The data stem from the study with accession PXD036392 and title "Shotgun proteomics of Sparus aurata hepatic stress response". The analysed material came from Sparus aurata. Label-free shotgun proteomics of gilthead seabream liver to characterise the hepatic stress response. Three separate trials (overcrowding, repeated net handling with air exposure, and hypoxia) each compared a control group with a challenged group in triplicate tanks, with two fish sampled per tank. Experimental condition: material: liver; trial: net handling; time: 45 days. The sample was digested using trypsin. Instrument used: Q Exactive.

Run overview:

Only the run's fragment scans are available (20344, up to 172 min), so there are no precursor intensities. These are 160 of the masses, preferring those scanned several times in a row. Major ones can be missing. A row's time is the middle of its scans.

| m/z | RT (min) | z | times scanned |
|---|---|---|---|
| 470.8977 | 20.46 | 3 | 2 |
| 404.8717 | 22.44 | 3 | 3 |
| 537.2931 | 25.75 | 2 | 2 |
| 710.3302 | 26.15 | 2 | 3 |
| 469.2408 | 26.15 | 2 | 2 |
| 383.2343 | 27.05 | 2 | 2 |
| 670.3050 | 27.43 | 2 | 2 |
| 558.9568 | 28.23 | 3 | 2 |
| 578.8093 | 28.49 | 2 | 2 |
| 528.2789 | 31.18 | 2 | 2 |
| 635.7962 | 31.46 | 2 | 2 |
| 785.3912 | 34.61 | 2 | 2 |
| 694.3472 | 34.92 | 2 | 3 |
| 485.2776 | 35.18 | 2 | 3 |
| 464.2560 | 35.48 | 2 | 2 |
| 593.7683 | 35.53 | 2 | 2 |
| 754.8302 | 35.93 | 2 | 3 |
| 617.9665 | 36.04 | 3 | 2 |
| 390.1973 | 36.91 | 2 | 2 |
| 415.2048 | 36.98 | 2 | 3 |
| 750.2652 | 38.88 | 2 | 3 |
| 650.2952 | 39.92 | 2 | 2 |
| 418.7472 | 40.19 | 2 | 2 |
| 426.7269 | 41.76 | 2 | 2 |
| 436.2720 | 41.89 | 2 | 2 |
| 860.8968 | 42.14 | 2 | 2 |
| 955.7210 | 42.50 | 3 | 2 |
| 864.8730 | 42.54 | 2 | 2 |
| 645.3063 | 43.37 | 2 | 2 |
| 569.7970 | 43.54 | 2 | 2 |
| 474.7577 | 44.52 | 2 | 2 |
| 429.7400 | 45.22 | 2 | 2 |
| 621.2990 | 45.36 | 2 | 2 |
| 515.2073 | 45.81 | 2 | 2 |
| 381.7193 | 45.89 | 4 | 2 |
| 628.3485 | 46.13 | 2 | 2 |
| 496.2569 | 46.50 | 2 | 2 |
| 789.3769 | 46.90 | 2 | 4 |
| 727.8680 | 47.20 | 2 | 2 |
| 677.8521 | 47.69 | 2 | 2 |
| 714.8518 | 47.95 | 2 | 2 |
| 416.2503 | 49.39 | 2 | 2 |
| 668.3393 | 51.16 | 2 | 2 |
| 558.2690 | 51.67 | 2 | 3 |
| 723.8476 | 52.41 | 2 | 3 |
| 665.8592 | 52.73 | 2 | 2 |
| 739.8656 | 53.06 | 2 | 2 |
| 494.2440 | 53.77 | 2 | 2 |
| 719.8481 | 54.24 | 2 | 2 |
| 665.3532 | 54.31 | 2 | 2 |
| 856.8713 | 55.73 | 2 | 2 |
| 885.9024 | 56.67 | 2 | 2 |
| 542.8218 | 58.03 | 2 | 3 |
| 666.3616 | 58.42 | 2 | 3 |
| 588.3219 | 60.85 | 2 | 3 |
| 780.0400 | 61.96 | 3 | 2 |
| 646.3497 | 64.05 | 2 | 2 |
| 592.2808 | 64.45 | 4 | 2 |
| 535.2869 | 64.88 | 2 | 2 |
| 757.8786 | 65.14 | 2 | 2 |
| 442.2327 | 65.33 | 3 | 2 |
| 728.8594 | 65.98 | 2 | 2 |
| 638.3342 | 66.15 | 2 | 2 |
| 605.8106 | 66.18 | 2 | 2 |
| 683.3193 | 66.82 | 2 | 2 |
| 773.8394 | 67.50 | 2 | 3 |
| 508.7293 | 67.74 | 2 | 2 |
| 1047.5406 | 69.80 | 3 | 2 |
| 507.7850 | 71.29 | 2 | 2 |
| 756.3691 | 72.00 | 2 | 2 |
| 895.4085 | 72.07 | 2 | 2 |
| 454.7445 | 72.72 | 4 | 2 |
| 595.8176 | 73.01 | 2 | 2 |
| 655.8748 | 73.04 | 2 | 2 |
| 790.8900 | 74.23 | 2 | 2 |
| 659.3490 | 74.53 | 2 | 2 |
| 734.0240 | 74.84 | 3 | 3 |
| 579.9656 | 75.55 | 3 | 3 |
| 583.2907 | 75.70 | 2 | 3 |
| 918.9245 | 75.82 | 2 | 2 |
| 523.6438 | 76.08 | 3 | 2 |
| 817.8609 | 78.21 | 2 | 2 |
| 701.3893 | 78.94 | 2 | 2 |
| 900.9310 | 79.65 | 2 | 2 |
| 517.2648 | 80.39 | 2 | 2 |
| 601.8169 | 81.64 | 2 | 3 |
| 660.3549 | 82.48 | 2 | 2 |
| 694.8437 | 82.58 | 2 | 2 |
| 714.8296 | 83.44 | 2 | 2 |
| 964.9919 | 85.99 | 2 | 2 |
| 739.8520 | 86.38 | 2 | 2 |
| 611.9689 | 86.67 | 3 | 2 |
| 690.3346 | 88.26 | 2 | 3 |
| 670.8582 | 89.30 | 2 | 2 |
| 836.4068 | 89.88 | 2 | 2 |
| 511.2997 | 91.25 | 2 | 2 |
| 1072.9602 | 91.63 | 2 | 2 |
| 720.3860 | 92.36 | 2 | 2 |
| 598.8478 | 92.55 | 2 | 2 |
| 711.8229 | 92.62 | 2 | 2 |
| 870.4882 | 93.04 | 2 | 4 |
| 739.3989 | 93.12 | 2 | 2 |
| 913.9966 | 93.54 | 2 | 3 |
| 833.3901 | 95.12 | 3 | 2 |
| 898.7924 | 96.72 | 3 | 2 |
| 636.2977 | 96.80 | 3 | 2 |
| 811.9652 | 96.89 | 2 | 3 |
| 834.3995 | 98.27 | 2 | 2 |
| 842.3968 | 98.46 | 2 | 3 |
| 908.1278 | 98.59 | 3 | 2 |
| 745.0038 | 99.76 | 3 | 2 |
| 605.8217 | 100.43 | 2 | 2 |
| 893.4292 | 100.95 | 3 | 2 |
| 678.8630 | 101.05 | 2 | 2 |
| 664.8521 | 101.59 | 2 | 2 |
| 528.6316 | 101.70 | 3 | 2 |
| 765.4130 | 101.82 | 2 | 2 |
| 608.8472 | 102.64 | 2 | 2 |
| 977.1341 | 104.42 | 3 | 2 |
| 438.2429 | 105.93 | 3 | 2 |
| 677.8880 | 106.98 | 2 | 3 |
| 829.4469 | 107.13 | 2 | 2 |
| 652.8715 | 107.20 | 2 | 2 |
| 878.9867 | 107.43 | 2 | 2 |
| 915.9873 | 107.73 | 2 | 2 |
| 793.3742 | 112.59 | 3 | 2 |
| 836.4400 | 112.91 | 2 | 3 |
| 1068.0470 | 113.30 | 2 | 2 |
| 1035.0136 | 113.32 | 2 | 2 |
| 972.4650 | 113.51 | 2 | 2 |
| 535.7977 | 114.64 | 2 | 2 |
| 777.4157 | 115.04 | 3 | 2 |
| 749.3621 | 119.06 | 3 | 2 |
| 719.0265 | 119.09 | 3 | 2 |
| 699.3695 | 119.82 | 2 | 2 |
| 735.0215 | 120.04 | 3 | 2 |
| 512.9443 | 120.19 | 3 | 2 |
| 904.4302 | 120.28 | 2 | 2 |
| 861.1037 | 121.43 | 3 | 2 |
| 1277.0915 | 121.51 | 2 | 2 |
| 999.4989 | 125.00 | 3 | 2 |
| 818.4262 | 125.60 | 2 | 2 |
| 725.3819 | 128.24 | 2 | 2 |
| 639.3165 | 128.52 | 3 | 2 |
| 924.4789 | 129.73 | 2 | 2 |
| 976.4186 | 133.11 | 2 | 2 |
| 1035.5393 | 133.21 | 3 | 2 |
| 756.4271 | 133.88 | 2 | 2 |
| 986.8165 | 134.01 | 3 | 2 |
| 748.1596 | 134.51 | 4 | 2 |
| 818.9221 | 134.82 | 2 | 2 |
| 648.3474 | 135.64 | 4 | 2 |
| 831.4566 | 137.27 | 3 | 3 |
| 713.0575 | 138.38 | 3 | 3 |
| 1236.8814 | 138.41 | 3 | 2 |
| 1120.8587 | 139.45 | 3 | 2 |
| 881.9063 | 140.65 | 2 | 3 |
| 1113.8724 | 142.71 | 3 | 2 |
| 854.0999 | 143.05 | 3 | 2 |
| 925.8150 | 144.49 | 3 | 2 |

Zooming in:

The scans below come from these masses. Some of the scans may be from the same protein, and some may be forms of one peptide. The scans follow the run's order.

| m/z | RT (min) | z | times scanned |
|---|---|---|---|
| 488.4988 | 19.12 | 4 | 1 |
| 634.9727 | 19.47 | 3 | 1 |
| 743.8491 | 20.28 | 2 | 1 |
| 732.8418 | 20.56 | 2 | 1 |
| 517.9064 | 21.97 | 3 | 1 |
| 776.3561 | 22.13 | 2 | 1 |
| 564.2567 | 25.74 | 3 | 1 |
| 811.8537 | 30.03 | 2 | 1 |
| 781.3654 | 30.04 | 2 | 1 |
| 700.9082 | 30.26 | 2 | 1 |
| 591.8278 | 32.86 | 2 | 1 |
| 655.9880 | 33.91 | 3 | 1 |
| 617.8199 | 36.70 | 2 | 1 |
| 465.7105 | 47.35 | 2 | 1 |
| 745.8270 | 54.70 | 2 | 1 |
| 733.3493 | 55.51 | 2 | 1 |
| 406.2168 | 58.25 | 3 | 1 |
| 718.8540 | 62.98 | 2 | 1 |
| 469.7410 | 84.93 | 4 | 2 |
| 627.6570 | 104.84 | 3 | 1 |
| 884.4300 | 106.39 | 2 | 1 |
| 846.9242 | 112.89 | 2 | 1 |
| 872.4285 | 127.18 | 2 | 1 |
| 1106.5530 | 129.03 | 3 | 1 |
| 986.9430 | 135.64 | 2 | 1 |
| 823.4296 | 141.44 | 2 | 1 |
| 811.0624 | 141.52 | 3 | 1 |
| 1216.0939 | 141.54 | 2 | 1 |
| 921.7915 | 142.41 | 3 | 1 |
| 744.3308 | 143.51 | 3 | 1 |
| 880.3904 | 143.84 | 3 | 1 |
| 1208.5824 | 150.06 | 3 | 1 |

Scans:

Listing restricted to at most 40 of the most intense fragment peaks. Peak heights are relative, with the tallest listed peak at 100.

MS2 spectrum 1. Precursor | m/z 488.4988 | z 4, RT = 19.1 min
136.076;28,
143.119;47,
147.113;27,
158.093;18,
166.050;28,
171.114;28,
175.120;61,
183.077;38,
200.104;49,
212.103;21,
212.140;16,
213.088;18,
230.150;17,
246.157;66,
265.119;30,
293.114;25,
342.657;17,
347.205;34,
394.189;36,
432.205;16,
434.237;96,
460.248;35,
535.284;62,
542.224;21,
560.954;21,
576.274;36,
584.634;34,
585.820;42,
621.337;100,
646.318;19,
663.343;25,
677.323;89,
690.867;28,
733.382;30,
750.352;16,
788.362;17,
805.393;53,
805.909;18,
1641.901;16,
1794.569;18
Best match: AQAAGSSHASPSRPSPSTVR (90%)
Fragment ions: 175.120 y_1 | 585.820 y_11++ | 621.337 y_12++ | 460.248 y_13+++ | 733.382 y_14++ | 560.954 y_17+++ | 584.634 y_18+++ | 200.104 b_2 | 158.093 y_1-NH3 | 183.077 b_2-NH3
Likely co-fragmented peptide: TKYEEM[+15.9949]QTSATR, charge 3, m/z 487.56; its peaks: 230.150 b_2 | 347.205 y_3 | 434.237 y_4 | 535.284 y_5 | 663.343 y_6

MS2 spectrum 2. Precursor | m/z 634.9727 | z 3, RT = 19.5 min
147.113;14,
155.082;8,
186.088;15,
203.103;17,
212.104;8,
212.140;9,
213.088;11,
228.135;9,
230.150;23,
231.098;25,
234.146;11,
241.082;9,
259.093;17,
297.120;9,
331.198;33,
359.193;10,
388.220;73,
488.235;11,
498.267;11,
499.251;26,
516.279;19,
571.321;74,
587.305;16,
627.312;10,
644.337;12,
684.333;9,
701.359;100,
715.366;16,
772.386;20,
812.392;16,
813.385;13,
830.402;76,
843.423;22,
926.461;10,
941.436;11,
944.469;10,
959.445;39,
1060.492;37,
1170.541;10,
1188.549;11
Best match: TKEEVQGATEEGQQGPSK (99%)
Fragment ions: 147.113 y_1 | 234.146 y_2 | 331.198 y_3 | 388.220 y_4 | 516.279 y_5 | 644.337 y_6 | 701.359 y_7 | 830.402 y_8 | 959.445 y_9 | 1060.492 y_10 | 1188.549 y_12 | 230.150 b_2 | 359.193 b_3 | 488.235 b_4 | 587.305 b_5 | 715.366 b_6 | 772.386 b_7 | 843.423 b_8 | 944.469 b_9 | 498.267 y_5-H2O | 499.251 y_5-NH3 | 627.312 y_6-NH3 | 684.333 y_7-NH3 | 812.392 y_8-H2O | 941.436 y_9-H2O | 1170.541 y_12-H2O | 212.140 b_2-H2O | 926.461 b_9-H2O | 155.082 int. GP | 186.088 int. QG | 203.103 int. TE-CO | 213.088 int. TE-H2O | 228.135 int. VQ | 231.098 int. TE | 241.082 int. EE-H2O | 259.093 int. EE

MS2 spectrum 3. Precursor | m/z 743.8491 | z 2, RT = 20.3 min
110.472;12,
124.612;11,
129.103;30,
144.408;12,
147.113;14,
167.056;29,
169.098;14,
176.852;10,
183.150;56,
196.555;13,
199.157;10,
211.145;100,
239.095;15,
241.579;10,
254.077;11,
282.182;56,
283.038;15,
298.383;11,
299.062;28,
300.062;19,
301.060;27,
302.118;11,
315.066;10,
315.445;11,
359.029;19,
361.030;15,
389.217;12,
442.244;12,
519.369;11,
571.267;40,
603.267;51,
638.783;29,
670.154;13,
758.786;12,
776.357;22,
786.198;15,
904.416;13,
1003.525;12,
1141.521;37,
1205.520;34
Best match: PLAP[+15.9949]GMQNGSENQK (55%); else PLAPGM[+15.9949]QNGSENQK (25%)
Same sequence; the site is what is uncertain.
Fragment ions for the leading candidate: 147.113 y_1 | 389.217 y_3 | 776.357 y_7 | 904.416 y_8 | 1205.520 y_11 | 603.267 y_11++ | 638.783 y_12++ | 211.145 b_2 | 282.182 b_3 | 129.103 y_1-H2O | 183.150 a_2 | 302.118 int. P[+15.9949]GM

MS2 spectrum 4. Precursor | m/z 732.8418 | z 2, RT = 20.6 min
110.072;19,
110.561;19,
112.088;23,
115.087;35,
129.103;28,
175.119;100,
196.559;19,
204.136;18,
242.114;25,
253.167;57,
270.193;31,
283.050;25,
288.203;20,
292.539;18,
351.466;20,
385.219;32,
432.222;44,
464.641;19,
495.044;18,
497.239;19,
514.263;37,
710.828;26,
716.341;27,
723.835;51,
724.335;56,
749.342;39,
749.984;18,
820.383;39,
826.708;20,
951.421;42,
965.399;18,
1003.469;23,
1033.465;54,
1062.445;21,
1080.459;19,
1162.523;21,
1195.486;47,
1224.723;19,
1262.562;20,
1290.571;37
Best match: IRDEMASTEQER (99%)
Fragment ions: 175.119 y_1 | 432.222 y_3 | 749.342 y_6 | 820.383 y_7 | 951.421 y_8 | 1080.459 y_9 | 1195.486 y_10 | 270.193 b_2 | 385.219 b_3 | 514.263 b_4 | 716.341 b_6 | 1033.465 b_9 | 1290.571 b_11 | 1062.445 y_9-H2O | 253.167 b_2-NH3 | 497.239 b_4-NH3 | 1262.562 a_11 | 723.835 precursor-H2O++ | 724.335 precursor-NH3++ | 112.088 immonium R-NH3

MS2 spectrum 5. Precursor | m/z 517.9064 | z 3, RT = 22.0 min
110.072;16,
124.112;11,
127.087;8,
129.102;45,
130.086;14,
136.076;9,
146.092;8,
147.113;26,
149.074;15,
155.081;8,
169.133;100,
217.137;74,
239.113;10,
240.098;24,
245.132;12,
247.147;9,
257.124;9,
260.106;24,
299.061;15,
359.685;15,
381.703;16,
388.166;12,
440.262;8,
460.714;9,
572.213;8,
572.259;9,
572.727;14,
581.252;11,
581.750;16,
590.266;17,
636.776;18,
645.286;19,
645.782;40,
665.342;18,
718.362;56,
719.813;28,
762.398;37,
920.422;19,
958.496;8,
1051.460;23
Best match: IMQQMSDHRYDK (99%)
Fragment ions: 147.113 y_1 | 718.362 y_5 | 359.685 y_5++ | 920.422 y_7 | 460.714 y_7++ | 1051.460 y_8 | 590.266 y_9++ | 719.813 y_11++ | 245.132 b_2 | 129.102 y_1-H2O | 130.086 y_1-NH3 | 581.750 y_9-NH3++ | 645.286 y_10-H2O++ | 217.137 a_2 | 257.124 int. QQ | 260.106 int. MQ | 388.166 int. MQQ | 572.259 int. DHRY | 110.072 immonium H | 136.076 immonium Y

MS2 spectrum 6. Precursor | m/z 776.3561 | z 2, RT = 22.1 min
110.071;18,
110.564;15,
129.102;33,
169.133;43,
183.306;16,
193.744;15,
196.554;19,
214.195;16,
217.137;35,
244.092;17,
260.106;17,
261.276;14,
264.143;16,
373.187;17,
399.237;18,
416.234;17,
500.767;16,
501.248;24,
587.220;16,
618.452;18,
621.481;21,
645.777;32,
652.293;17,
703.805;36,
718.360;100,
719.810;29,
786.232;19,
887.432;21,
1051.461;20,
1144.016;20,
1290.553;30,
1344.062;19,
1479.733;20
The same neutral mass as scan 5, in a different charge state and at about the same time. Recurring here: scan 5's y_5, y_8 and y_11++.
Best match: IMQQMSDHRYDK (90%)
Fragment ions: 718.360 y_5 | 1051.461 y_8 | 719.810 y_11++ | 373.187 b_3 | 501.248 b_4 | 1290.553 b_10 | 645.777 b_10++ | 129.102 y_1-H2O | 217.137 a_2 | 110.071 immonium H

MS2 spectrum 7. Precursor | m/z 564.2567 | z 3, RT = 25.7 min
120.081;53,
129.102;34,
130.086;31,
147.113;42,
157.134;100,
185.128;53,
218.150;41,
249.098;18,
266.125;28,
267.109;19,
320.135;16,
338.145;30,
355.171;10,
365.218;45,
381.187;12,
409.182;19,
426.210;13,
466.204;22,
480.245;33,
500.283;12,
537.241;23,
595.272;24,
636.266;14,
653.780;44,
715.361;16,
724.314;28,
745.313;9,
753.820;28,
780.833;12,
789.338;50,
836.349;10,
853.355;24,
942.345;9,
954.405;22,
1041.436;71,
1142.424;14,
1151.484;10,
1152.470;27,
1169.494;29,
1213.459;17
Best match: LAAEHQSTEEDDFAK (99%)
Fragment ions: 147.113 y_1 | 218.150 y_2 | 365.218 y_3 | 480.245 y_4 | 595.272 y_5 | 724.314 y_6 | 853.355 y_7 | 954.405 y_8 | 1041.436 y_9 | 1169.494 y_10 | 653.780 y_11++ | 753.820 y_13++ | 789.338 y_14++ | 185.128 b_2 | 129.102 y_1-H2O | 130.086 y_1-NH3 | 1151.484 y_10-H2O | 1152.470 y_10-NH3 | 745.313 y_13-NH3++ | 780.833 y_14-NH3++ | 157.134 a_2 | 249.098 int. EH-H2O | 266.125 int. HQ | 267.109 int. EH | 320.135 int. AEH-H2O | 338.145 int. AEH | 409.182 int. AAEH | 466.204 int. AEHQ | 120.081 immonium F

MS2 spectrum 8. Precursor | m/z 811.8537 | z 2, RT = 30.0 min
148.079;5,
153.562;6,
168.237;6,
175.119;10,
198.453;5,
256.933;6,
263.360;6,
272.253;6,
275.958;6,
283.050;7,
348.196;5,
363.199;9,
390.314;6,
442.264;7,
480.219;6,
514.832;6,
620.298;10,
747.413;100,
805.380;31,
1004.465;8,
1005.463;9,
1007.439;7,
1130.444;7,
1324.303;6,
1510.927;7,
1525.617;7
Best match: not identified

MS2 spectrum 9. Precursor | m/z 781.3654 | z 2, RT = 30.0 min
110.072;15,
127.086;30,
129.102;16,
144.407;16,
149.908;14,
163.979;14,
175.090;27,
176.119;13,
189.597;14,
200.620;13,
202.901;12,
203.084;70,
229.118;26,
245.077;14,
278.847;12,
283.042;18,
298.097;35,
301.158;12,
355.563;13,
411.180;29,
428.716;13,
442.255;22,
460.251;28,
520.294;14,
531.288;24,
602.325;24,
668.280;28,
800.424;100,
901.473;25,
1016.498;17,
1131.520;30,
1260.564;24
Best match: AMVEDDTPTAAANQK (99%)
Fragment ions: 460.251 y_4 | 531.288 y_5 | 602.325 y_6 | 800.424 y_8 | 901.473 y_9 | 1016.498 y_10 | 1131.520 y_11 | 1260.564 y_12 | 203.084 b_2 | 129.102 y_1-H2O | 175.090 a_2 | 229.118 int. VE | 245.077 int. ED

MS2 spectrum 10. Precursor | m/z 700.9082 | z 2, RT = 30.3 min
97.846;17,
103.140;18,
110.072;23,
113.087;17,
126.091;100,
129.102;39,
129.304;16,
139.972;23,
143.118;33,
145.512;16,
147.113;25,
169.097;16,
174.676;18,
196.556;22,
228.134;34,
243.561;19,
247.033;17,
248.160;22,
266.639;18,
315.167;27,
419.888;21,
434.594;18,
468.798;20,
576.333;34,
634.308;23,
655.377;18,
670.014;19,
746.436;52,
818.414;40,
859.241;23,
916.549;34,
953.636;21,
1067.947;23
Best match: DVAKALGNLISATK (90%)
Fragment ions: 147.113 y_1 | 248.160 y_2 | 746.436 y_7 | 916.549 y_9 | 655.377 b_7 | 129.102 y_1-H2O

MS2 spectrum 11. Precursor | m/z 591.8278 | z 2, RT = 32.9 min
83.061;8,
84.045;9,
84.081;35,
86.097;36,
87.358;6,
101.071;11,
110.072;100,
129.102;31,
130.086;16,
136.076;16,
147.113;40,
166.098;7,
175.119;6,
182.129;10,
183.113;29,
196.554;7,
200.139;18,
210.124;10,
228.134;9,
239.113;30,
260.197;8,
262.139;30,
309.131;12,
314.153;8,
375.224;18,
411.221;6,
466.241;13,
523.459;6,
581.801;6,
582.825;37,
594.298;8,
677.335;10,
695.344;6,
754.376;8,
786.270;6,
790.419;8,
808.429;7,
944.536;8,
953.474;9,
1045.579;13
Best match: HTQVQTLLDK (99%)
Fragment ions: 147.113 y_1 | 262.139 y_2 | 375.224 y_3 | 944.536 y_8 | 1045.579 y_9 | 239.113 b_2 | 466.241 b_4 | 594.298 b_5 | 695.344 b_6 | 808.429 b_7 | 129.102 y_1-H2O | 130.086 y_1-NH3 | 677.335 b_6-H2O | 790.419 b_7-H2O | 582.825 precursor-H2O++ | 200.139 int. QV-CO | 228.134 int. QV | 84.045 immonium Q-NH3 | 84.081 immonium K-NH3 | 86.097 immonium L/I | 101.071 immonium Q | 110.072 immonium H

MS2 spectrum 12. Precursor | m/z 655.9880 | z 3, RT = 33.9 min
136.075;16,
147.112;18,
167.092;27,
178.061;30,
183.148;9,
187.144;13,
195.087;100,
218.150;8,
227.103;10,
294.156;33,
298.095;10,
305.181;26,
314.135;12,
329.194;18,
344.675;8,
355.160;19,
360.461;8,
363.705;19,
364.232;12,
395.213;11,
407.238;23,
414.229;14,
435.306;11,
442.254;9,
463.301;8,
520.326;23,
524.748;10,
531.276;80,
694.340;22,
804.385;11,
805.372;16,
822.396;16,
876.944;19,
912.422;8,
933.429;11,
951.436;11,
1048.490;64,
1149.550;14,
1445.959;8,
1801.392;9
Best match: GHVLLHC[+57.0215]TPEQYPESAK (99%)
Fragment ions: 147.112 y_1 | 218.150 y_2 | 305.181 y_3 | 531.276 y_5 | 694.340 y_6 | 822.396 y_7 | 951.436 y_8 | 1048.490 y_9 | 524.748 y_9++ | 1149.550 y_10 | 195.087 b_2 | 294.156 b_3 | 407.238 b_4 | 520.326 b_5 | 329.194 b_6++ | 804.385 y_7-H2O | 805.372 y_7-NH3 | 933.429 y_8-H2O | 167.092 a_2 | 227.103 int. PE | 298.095 int. HC[+57.0215] | 314.135 int. PES | 355.160 int. PEQ | 364.232 int. LLH | 463.301 int. HVLL | 136.075 immonium Y

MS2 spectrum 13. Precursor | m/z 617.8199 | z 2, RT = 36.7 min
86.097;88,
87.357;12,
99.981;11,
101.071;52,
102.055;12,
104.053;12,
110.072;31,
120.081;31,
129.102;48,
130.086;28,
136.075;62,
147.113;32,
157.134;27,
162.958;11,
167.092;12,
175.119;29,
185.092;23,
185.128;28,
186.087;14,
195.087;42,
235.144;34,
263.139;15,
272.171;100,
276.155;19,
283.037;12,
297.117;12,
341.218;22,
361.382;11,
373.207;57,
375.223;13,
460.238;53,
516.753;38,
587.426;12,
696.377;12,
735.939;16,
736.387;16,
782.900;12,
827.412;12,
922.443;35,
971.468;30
Best match: LAQGEYISPEK (99%)
Fragment ions: 147.113 y_1 | 276.155 y_2 | 373.207 y_3 | 460.238 y_4 | 736.387 y_6 | 922.443 y_8 | 185.128 b_2 | 129.102 y_1-H2O | 130.086 y_1-NH3 | 516.753 y_9-H2O++ | 157.134 a_2 | 185.092 int. SP | 186.087 int. QG | 86.097 immonium L/I | 101.071 immonium Q | 102.055 immonium E | 136.075 immonium Y

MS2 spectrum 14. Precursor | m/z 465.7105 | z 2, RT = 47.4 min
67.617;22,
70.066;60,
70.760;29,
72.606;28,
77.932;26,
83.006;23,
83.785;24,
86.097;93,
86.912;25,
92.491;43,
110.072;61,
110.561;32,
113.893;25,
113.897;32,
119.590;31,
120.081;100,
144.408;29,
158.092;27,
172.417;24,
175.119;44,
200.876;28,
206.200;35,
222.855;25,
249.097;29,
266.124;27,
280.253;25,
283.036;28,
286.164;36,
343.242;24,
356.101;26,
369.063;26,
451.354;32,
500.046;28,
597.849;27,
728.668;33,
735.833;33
Best match: unknown

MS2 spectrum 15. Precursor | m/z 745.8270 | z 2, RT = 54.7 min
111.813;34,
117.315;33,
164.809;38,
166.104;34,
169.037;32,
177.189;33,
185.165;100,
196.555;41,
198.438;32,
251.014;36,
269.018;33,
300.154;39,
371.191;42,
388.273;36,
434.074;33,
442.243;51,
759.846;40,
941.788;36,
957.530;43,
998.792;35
Best match: no reliable match

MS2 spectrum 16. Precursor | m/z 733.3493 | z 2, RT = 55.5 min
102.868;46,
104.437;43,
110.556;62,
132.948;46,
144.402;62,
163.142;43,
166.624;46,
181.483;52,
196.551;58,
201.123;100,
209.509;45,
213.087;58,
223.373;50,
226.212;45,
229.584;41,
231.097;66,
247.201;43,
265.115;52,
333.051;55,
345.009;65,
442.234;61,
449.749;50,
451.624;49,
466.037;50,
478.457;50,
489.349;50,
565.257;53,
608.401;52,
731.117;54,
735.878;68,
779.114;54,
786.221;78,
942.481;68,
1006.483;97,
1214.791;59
Best match: unassigned

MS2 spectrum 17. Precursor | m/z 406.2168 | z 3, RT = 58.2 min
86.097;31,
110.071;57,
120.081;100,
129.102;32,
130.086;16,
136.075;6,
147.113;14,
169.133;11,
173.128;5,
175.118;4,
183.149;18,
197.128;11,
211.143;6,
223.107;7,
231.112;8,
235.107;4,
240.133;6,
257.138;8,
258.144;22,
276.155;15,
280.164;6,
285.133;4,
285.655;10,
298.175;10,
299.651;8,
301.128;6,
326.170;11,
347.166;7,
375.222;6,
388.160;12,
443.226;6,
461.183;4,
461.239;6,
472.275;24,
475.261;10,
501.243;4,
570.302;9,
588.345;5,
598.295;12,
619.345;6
Best match: PLSYHFPVEK (99%)
Fragment ions: 147.113 y_1 | 276.155 y_2 | 375.222 y_3 | 472.275 y_4 | 619.345 y_5 | 211.143 b_2 | 298.175 b_3 | 461.239 b_4 | 598.295 b_5 | 299.651 b_5++ | 129.102 y_1-H2O | 130.086 y_1-NH3 | 258.144 y_2-H2O | 280.164 b_3-H2O | 443.226 b_4-H2O | 183.149 a_2 | 570.302 a_5 | 169.133 int. PV-CO | 197.128 int. PV | 257.138 int. HF-CO | 285.133 int. HF | 301.128 int. YH | 326.170 int. PVE | 388.160 int. SYH | 501.243 int. LSYH | 86.097 immonium L/I | 110.071 immonium H | 120.081 immonium F | 136.075 immonium Y

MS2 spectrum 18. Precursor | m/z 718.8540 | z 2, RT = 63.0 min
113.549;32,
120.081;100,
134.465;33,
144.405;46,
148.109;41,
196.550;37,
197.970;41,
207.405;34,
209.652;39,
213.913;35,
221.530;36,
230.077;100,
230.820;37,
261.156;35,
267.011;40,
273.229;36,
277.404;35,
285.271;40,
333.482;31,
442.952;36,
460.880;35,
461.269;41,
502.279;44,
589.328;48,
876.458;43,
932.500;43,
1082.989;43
Best match: DNFQTEIQTVNK (90%)
Fragment ions: 261.156 y_2 | 461.269 y_4 | 589.328 y_5 | 932.500 y_8 | 230.077 b_2 | 120.081 immonium F

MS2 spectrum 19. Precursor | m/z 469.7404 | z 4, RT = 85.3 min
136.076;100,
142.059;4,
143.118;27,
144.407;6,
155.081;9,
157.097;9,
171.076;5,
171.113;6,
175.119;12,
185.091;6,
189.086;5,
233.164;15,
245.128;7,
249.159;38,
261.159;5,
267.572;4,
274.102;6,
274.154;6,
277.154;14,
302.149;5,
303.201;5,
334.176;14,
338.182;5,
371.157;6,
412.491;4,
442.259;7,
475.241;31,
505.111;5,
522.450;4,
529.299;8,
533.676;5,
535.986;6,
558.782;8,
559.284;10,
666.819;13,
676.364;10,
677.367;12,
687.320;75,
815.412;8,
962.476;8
Best match: YLGLPSEGPFKPDHYR (99%)
Fragment ions: 175.119 y_1 | 338.182 y_2 | 475.241 y_3 | 687.320 y_5 | 815.412 y_6 | 962.476 y_7 | 558.782 y_9++ | 666.819 y_11++ | 277.154 b_2 | 334.176 b_3 | 249.159 a_2 | 143.118 int. LG-CO | 155.081 int. GP | 157.097 int. PS-CO | 171.113 int. LG | 185.091 int. PS | 245.128 int. PF | 274.102 int. SEG | 302.149 int. GPF | 371.157 int. PSEG | 136.076 immonium Y | 559.284 y_9++ M+1

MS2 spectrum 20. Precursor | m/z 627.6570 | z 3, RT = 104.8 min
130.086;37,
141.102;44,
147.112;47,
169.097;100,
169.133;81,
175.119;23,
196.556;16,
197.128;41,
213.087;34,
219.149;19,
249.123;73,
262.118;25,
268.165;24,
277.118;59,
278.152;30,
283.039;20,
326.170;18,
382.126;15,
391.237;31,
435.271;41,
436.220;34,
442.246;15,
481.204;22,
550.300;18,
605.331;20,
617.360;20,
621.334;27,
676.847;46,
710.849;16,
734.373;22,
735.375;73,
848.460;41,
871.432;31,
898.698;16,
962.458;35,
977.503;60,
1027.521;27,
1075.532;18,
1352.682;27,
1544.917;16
Best match: APVFNPDLGVHEVDLMK (99%)
Fragment ions: 147.112 y_1 | 278.152 y_2 | 391.237 y_3 | 605.331 y_5 | 734.373 y_6 | 871.432 y_7 | 436.220 y_7++ | 1027.521 y_9 | 1352.682 y_12 | 676.847 y_12++ | 169.097 b_2 | 268.165 b_3 | 130.086 y_1-NH3 | 141.102 a_2 | 326.170 int. PDL | 481.204 int. HEVD

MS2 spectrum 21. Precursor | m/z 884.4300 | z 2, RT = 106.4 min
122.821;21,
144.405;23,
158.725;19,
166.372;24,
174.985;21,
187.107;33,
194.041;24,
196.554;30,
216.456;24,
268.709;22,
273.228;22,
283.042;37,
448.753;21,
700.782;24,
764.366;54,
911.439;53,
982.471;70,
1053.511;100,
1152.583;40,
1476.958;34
Best match: SVNPSMVAAFGAC[+57.0215]SLTR (90%)
Fragment ions: 764.366 y_7 | 911.439 y_8 | 982.471 y_9 | 1053.511 y_10 | 1152.583 y_11 | 187.107 b_2

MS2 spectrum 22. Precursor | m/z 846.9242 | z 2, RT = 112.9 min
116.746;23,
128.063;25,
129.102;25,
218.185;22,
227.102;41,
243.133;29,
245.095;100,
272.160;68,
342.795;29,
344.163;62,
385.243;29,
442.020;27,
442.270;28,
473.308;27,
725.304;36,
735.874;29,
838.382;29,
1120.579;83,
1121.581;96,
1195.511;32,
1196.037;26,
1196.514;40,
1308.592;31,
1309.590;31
Best match: TGIILNNELADFC[+57.0215]GR (90%)
Fragment ions: 725.304 y_6 | 838.382 y_7 | 1195.511 y_10 | 1308.592 y_11 | 272.160 b_3 | 385.243 b_4 | 1196.514 y_10 M+1 | 1309.590 y_11 M+1

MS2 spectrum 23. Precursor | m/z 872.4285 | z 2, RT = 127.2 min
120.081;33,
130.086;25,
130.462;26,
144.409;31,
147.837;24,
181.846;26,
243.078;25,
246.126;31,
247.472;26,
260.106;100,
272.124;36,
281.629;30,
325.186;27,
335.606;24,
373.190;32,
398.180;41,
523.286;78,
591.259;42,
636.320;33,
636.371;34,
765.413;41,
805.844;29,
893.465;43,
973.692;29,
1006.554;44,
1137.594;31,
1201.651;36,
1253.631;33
Best match: STTTTDMIQEIGTAFK (90%)
Fragment ions: 523.286 y_5 | 636.371 y_6 | 765.413 y_7 | 893.465 y_8 | 1006.554 y_9 | 1137.594 y_10 | 130.086 y_1-NH3 | 272.124 b_3-H2O | 373.190 int. MIQ | 120.081 immonium F

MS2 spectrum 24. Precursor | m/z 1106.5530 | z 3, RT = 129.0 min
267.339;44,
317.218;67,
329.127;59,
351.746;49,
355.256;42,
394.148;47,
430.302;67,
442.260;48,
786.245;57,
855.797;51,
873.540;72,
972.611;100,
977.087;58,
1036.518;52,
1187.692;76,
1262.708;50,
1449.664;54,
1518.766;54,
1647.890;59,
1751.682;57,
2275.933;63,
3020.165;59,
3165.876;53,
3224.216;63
Best match: ANQSIQMAC[+57.0215]QNLVDPAC[+57.0215]TQSQVLSAATIVAK (60%)
Fragment ions: 317.218 y_3 | 430.302 y_4 | 873.540 y_9 | 972.611 y_10 | 1187.692 y_12 | 1647.890 y_16 | 329.127 int. PAC[+57.0215]

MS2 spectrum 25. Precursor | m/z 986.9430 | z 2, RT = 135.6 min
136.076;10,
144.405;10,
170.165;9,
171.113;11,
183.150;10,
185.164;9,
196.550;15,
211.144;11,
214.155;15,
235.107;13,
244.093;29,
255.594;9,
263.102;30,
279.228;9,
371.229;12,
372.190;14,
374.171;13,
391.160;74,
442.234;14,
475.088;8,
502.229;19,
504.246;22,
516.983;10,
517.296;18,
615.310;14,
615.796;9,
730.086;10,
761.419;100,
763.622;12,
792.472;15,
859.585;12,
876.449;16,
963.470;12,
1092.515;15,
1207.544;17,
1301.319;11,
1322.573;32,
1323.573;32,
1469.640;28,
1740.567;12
Best match: FDQLFDDESDPFEQLK (99%)
Fragment ions: 517.296 y_4 | 761.419 y_6 | 876.449 y_7 | 963.470 y_8 | 1092.515 y_9 | 1207.544 y_10 | 1322.573 y_11 | 1469.640 y_12 | 263.102 b_2 | 391.160 b_3 | 504.246 b_4 | 371.229 y_3-NH3 | 235.107 a_2 | 244.093 int. DQ | 374.171 int. PFE | 502.229 int. PFEQ | 615.310 int. PFEQL | 1323.573 y_11 M+1

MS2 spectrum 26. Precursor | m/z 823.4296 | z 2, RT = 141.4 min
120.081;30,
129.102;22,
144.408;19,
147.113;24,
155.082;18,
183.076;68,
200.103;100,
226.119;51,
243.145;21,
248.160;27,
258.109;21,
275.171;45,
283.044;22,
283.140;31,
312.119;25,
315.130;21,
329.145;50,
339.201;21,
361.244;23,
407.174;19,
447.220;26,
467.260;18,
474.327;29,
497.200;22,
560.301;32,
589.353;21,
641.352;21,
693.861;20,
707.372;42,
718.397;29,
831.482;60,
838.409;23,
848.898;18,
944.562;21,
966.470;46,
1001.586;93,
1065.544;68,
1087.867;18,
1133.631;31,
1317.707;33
Best match: AQEANMGLLEDLLTK (99%)
Fragment ions: 147.113 y_1 | 248.160 y_2 | 361.244 y_3 | 474.327 y_4 | 589.353 y_5 | 718.397 y_6 | 831.482 y_7 | 944.562 y_8 | 1001.586 y_9 | 1317.707 y_12 | 200.103 b_2 | 329.145 b_3 | 129.102 y_1-H2O | 183.076 b_2-NH3 | 312.119 b_3-NH3 | 497.200 b_5-NH3 | 258.109 int. QE | 315.130 int. EAN

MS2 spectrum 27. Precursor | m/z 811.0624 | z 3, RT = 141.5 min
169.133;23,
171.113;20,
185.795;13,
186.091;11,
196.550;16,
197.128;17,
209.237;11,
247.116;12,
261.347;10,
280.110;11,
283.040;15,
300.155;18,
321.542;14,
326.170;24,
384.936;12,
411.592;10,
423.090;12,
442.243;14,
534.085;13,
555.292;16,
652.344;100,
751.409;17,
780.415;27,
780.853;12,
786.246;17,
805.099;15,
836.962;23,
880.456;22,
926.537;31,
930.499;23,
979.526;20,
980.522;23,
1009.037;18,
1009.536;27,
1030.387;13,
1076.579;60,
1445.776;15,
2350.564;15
Best match: AGSC[+57.0215]FINNYNITPVEVPFGGFK (90%)
Fragment ions: 555.292 y_5 | 652.344 y_6 | 751.409 y_7 | 880.456 y_8 | 979.526 y_9 | 1076.579 y_10 | 326.170 int. PVE | 980.522 y_9 M+1

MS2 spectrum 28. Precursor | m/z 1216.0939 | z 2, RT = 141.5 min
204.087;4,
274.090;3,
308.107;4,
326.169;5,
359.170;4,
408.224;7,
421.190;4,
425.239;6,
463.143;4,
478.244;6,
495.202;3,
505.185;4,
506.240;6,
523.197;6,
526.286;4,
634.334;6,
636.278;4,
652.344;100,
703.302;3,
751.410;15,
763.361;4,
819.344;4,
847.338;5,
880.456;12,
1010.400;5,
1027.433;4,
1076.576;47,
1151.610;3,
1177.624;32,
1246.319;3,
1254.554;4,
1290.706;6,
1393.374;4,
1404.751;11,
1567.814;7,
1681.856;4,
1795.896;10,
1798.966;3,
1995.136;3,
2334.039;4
Same neutral mass as scan 27, in a different charge state and at about the same time. Recurring here: scan 27's y_6, y_7, y_8 and y_10.
Best match: AGSC[+57.0215]FINNYNITPVEVPFGGFK (99%)
Fragment ions: 408.224 y_4 | 652.344 y_6 | 751.410 y_7 | 880.456 y_8 | 1076.576 y_10 | 1177.624 y_11 | 1290.706 y_12 | 1404.751 y_13 | 1567.814 y_14 | 1681.856 y_15 | 1795.896 y_16 | 523.197 b_5 | 636.278 b_6 | 1027.433 b_9 | 1254.554 b_11 | 505.185 b_5-H2O | 847.338 b_8-NH3 | 1010.400 b_9-NH3 | 495.202 a_5 | 308.107 int. C[+57.0215]F | 326.169 int. PVE | 359.170 int. PFGG | 421.190 int. C[+57.0215]FI | 425.239 int. PVEV | 506.240 int. PFGGF

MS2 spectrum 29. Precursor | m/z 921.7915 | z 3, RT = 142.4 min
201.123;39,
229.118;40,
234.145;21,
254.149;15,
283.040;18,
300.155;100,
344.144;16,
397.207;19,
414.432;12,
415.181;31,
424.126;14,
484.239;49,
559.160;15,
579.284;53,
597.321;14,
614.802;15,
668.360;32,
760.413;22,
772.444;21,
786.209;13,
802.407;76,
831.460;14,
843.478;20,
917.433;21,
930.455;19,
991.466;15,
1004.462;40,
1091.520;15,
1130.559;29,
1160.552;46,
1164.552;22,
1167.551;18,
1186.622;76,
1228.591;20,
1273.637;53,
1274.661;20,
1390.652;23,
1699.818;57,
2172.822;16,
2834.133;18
Best match: ALC[+57.0215]GLTEAAAQAAYLVGVSDPNSTAGQK (60%)
Fragment ions: 802.407 y_8 | 917.433 y_9 | 1004.462 y_10 | 1160.552 y_12 | 1228.591 b_13 | 930.455 y_19-NH3++

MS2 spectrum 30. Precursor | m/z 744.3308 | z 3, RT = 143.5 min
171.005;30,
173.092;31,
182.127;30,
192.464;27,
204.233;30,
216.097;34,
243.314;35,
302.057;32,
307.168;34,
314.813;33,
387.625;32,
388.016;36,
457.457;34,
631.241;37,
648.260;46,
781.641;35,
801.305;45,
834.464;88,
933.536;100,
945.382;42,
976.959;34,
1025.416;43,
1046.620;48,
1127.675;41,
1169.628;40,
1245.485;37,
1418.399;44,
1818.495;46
Best match: QAFDDAIAELDQLC[+57.0215]EDSYK (60%)
Fragment ions: 801.305 y_6 | 648.260 b_6 | 1025.416 y_8-NH3 | 631.241 b_6-NH3

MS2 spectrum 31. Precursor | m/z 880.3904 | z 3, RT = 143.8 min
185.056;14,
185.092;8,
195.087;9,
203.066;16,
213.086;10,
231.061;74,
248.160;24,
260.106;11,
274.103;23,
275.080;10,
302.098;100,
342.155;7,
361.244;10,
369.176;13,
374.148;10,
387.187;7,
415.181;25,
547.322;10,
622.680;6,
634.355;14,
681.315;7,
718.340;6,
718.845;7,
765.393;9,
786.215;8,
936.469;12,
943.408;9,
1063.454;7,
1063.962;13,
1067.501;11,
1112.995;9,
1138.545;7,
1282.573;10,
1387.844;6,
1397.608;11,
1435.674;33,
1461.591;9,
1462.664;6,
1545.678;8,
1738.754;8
Best match: DDAIVC[+57.0215]NIGHFDC[+57.0215]EIDMSWLTK (99%)
Fragment ions: 248.160 y_2 | 361.244 y_3 | 547.322 y_4 | 634.355 y_5 | 765.393 y_6 | 1282.573 y_10 | 1397.608 y_11 | 1738.754 y_14 | 1063.454 y_17++ | 1112.995 y_18++ | 231.061 b_2 | 302.098 b_3 | 415.181 b_4 | 203.066 a_2 | 274.103 a_3 | 387.187 a_4 | 195.087 int. GH | 260.106 int. VC[+57.0215] | 275.080 int. C[+57.0215]N | 342.155 int. GHF | 374.148 int. VC[+57.0215]N | 1063.962 y_17++ M+1

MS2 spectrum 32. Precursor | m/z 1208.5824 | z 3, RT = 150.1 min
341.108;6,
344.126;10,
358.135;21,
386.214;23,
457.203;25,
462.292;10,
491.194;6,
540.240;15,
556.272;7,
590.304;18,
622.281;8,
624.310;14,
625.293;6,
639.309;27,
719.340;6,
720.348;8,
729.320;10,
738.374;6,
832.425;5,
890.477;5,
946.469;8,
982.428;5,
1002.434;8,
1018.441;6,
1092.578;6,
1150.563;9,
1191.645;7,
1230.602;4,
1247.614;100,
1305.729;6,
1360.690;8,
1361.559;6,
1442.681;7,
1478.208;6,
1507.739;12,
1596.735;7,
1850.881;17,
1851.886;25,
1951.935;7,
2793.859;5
Best match: DNQVVSIPAGGSLMDSTTPMDFLPGFNLEGFPNR (90%)
Fragment ions: 386.214 y_3 | 590.304 y_5 | 719.340 y_6 | 832.425 y_7 | 946.469 y_8 | 1150.563 y_10 | 1247.614 y_11 | 624.310 y_11++ | 1360.690 y_12 | 1850.881 y_16 | 1951.935 y_17 | 358.135 b_3 | 457.203 b_4 | 556.272 b_5 | 1230.602 y_11-NH3 | 341.108 b_3-NH3 | 625.293 b_6-H2O | 738.374 b_7-H2O | 344.126 int. PMD | 491.194 int. PMDF | 1851.886 y_16 M+1

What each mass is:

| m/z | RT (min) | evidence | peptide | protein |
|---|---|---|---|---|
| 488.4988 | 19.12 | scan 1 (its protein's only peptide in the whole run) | AQAAGSSHASPSRPSPSTVR | dtnba (rests on one peptide) |
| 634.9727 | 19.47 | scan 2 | TKEEVQGATEEGQQGPSK | DARS1 |
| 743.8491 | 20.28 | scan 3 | PLAP[+15.9949]GMQNGSENQK (uncertain) | ppdpfa, if the peptide is right |
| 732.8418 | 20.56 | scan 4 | IRDEMASTEQER | ATP2A2 |
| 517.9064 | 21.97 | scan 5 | IMQQMSDHRYDK | DDAH1 |
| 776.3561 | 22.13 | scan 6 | IMQQMSDHRYDK | DDAH1 |
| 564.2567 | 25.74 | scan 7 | LAAEHQSTEEDDFAK | DARS1 |
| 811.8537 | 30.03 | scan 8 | not assigned | - |
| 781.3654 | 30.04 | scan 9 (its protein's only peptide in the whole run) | AMVEDDTPTAAANQK | DDX27 (rests on one peptide) |
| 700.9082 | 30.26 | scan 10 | DVAKALGNLISATK | TLN1 |
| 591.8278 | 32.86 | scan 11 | HTQVQTLLDK | SLC27A6 |
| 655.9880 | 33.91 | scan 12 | GHVLLHC[+57.0215]TPEQYPESAK | DDAH1 |
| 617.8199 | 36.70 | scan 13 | LAQGEYISPEK | acsl6 |
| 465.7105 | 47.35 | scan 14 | not assigned | - |
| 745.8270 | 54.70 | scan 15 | not assigned | - |
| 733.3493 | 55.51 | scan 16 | not assigned | - |
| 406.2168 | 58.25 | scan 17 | PLSYHFPVEK | MANF |
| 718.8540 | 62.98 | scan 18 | DNFQTEIQTVNK | DARS1 |
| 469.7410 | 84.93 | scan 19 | YLGLPSEGPFKPDHYR | AHCY |
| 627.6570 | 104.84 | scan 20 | APVFNPDLGVHEVDLMK | NNT |
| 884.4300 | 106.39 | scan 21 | SVNPSMVAAFGAC[+57.0215]SLTR | NAXD |
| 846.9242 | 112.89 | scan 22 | TGIILNNELADFC[+57.0215]GR | ggt5b |
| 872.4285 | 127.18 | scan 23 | STTTTDMIQEIGTAFK | NAXD |
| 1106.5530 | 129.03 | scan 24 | ANQSIQMAC[+57.0215]QNLVDPAC[+57.0215]TQSQVLSAATIVAK (uncertain) | TLN1, if the peptide is right |
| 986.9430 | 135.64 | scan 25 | FDQLFDDESDPFEQLK | SERBP1 |
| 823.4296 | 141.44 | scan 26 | AQEANMGLLEDLLTK | AASS |
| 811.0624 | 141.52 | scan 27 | AGSC[+57.0215]FINNYNITPVEVPFGGFK | aldh9a1b |
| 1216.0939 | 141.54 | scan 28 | AGSC[+57.0215]FINNYNITPVEVPFGGFK | aldh9a1b |
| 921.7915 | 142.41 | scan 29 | ALC[+57.0215]GLTEAAAQAAYLVGVSDPNSTAGQK (uncertain) | TLN1, if the peptide is right |
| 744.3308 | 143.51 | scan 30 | QAFDDAIAELDQLC[+57.0215]EDSYK (uncertain) | ywhaq, if the peptide is right |
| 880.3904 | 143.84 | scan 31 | DDAIVC[+57.0215]NIGHFDC[+57.0215]EIDMSWLTK | AHCY |
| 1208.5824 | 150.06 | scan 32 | DNQVVSIPAGGSLMDSTTPMDFLPGFNLEGFPNR | AASS |

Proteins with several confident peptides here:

- Scans 2, 7 and 18: 3 peptides of Aspartate--tRNA ligase, cytoplasmic (DARS1, A0A671XKG4). These scans cover residues 2-19, 42-56 and 349-360 of its 531 residues.
- Scans 5, 6 and 12: 2 peptides of Dimethylarginine dimethylaminohydrolase 1 (DDAH1, A0A671Y2H0). These scans cover residues 197-208 and 228-244 of its 282 residues.
- Scans 19 and 31: 2 peptides of adenosylhomocysteinase (AHCY, A0A671UQ44). These scans cover residues 293-314 and 417-432 of its 433 residues.
- Scans 21 and 23: 2 peptides of ATP-dependent (S)-NAD(P)H-hydrate dehydratase (NAXD, A0A671WA51). These scans cover residues 576-592 and 605-620 of its 625 residues.
- Scans 26 and 32: 2 peptides of Alpha-aminoadipic semialdehyde synthase, mitochondrial (AASS, A0A671V066). These scans cover residues 118-132 and 674-707 of its 930 residues.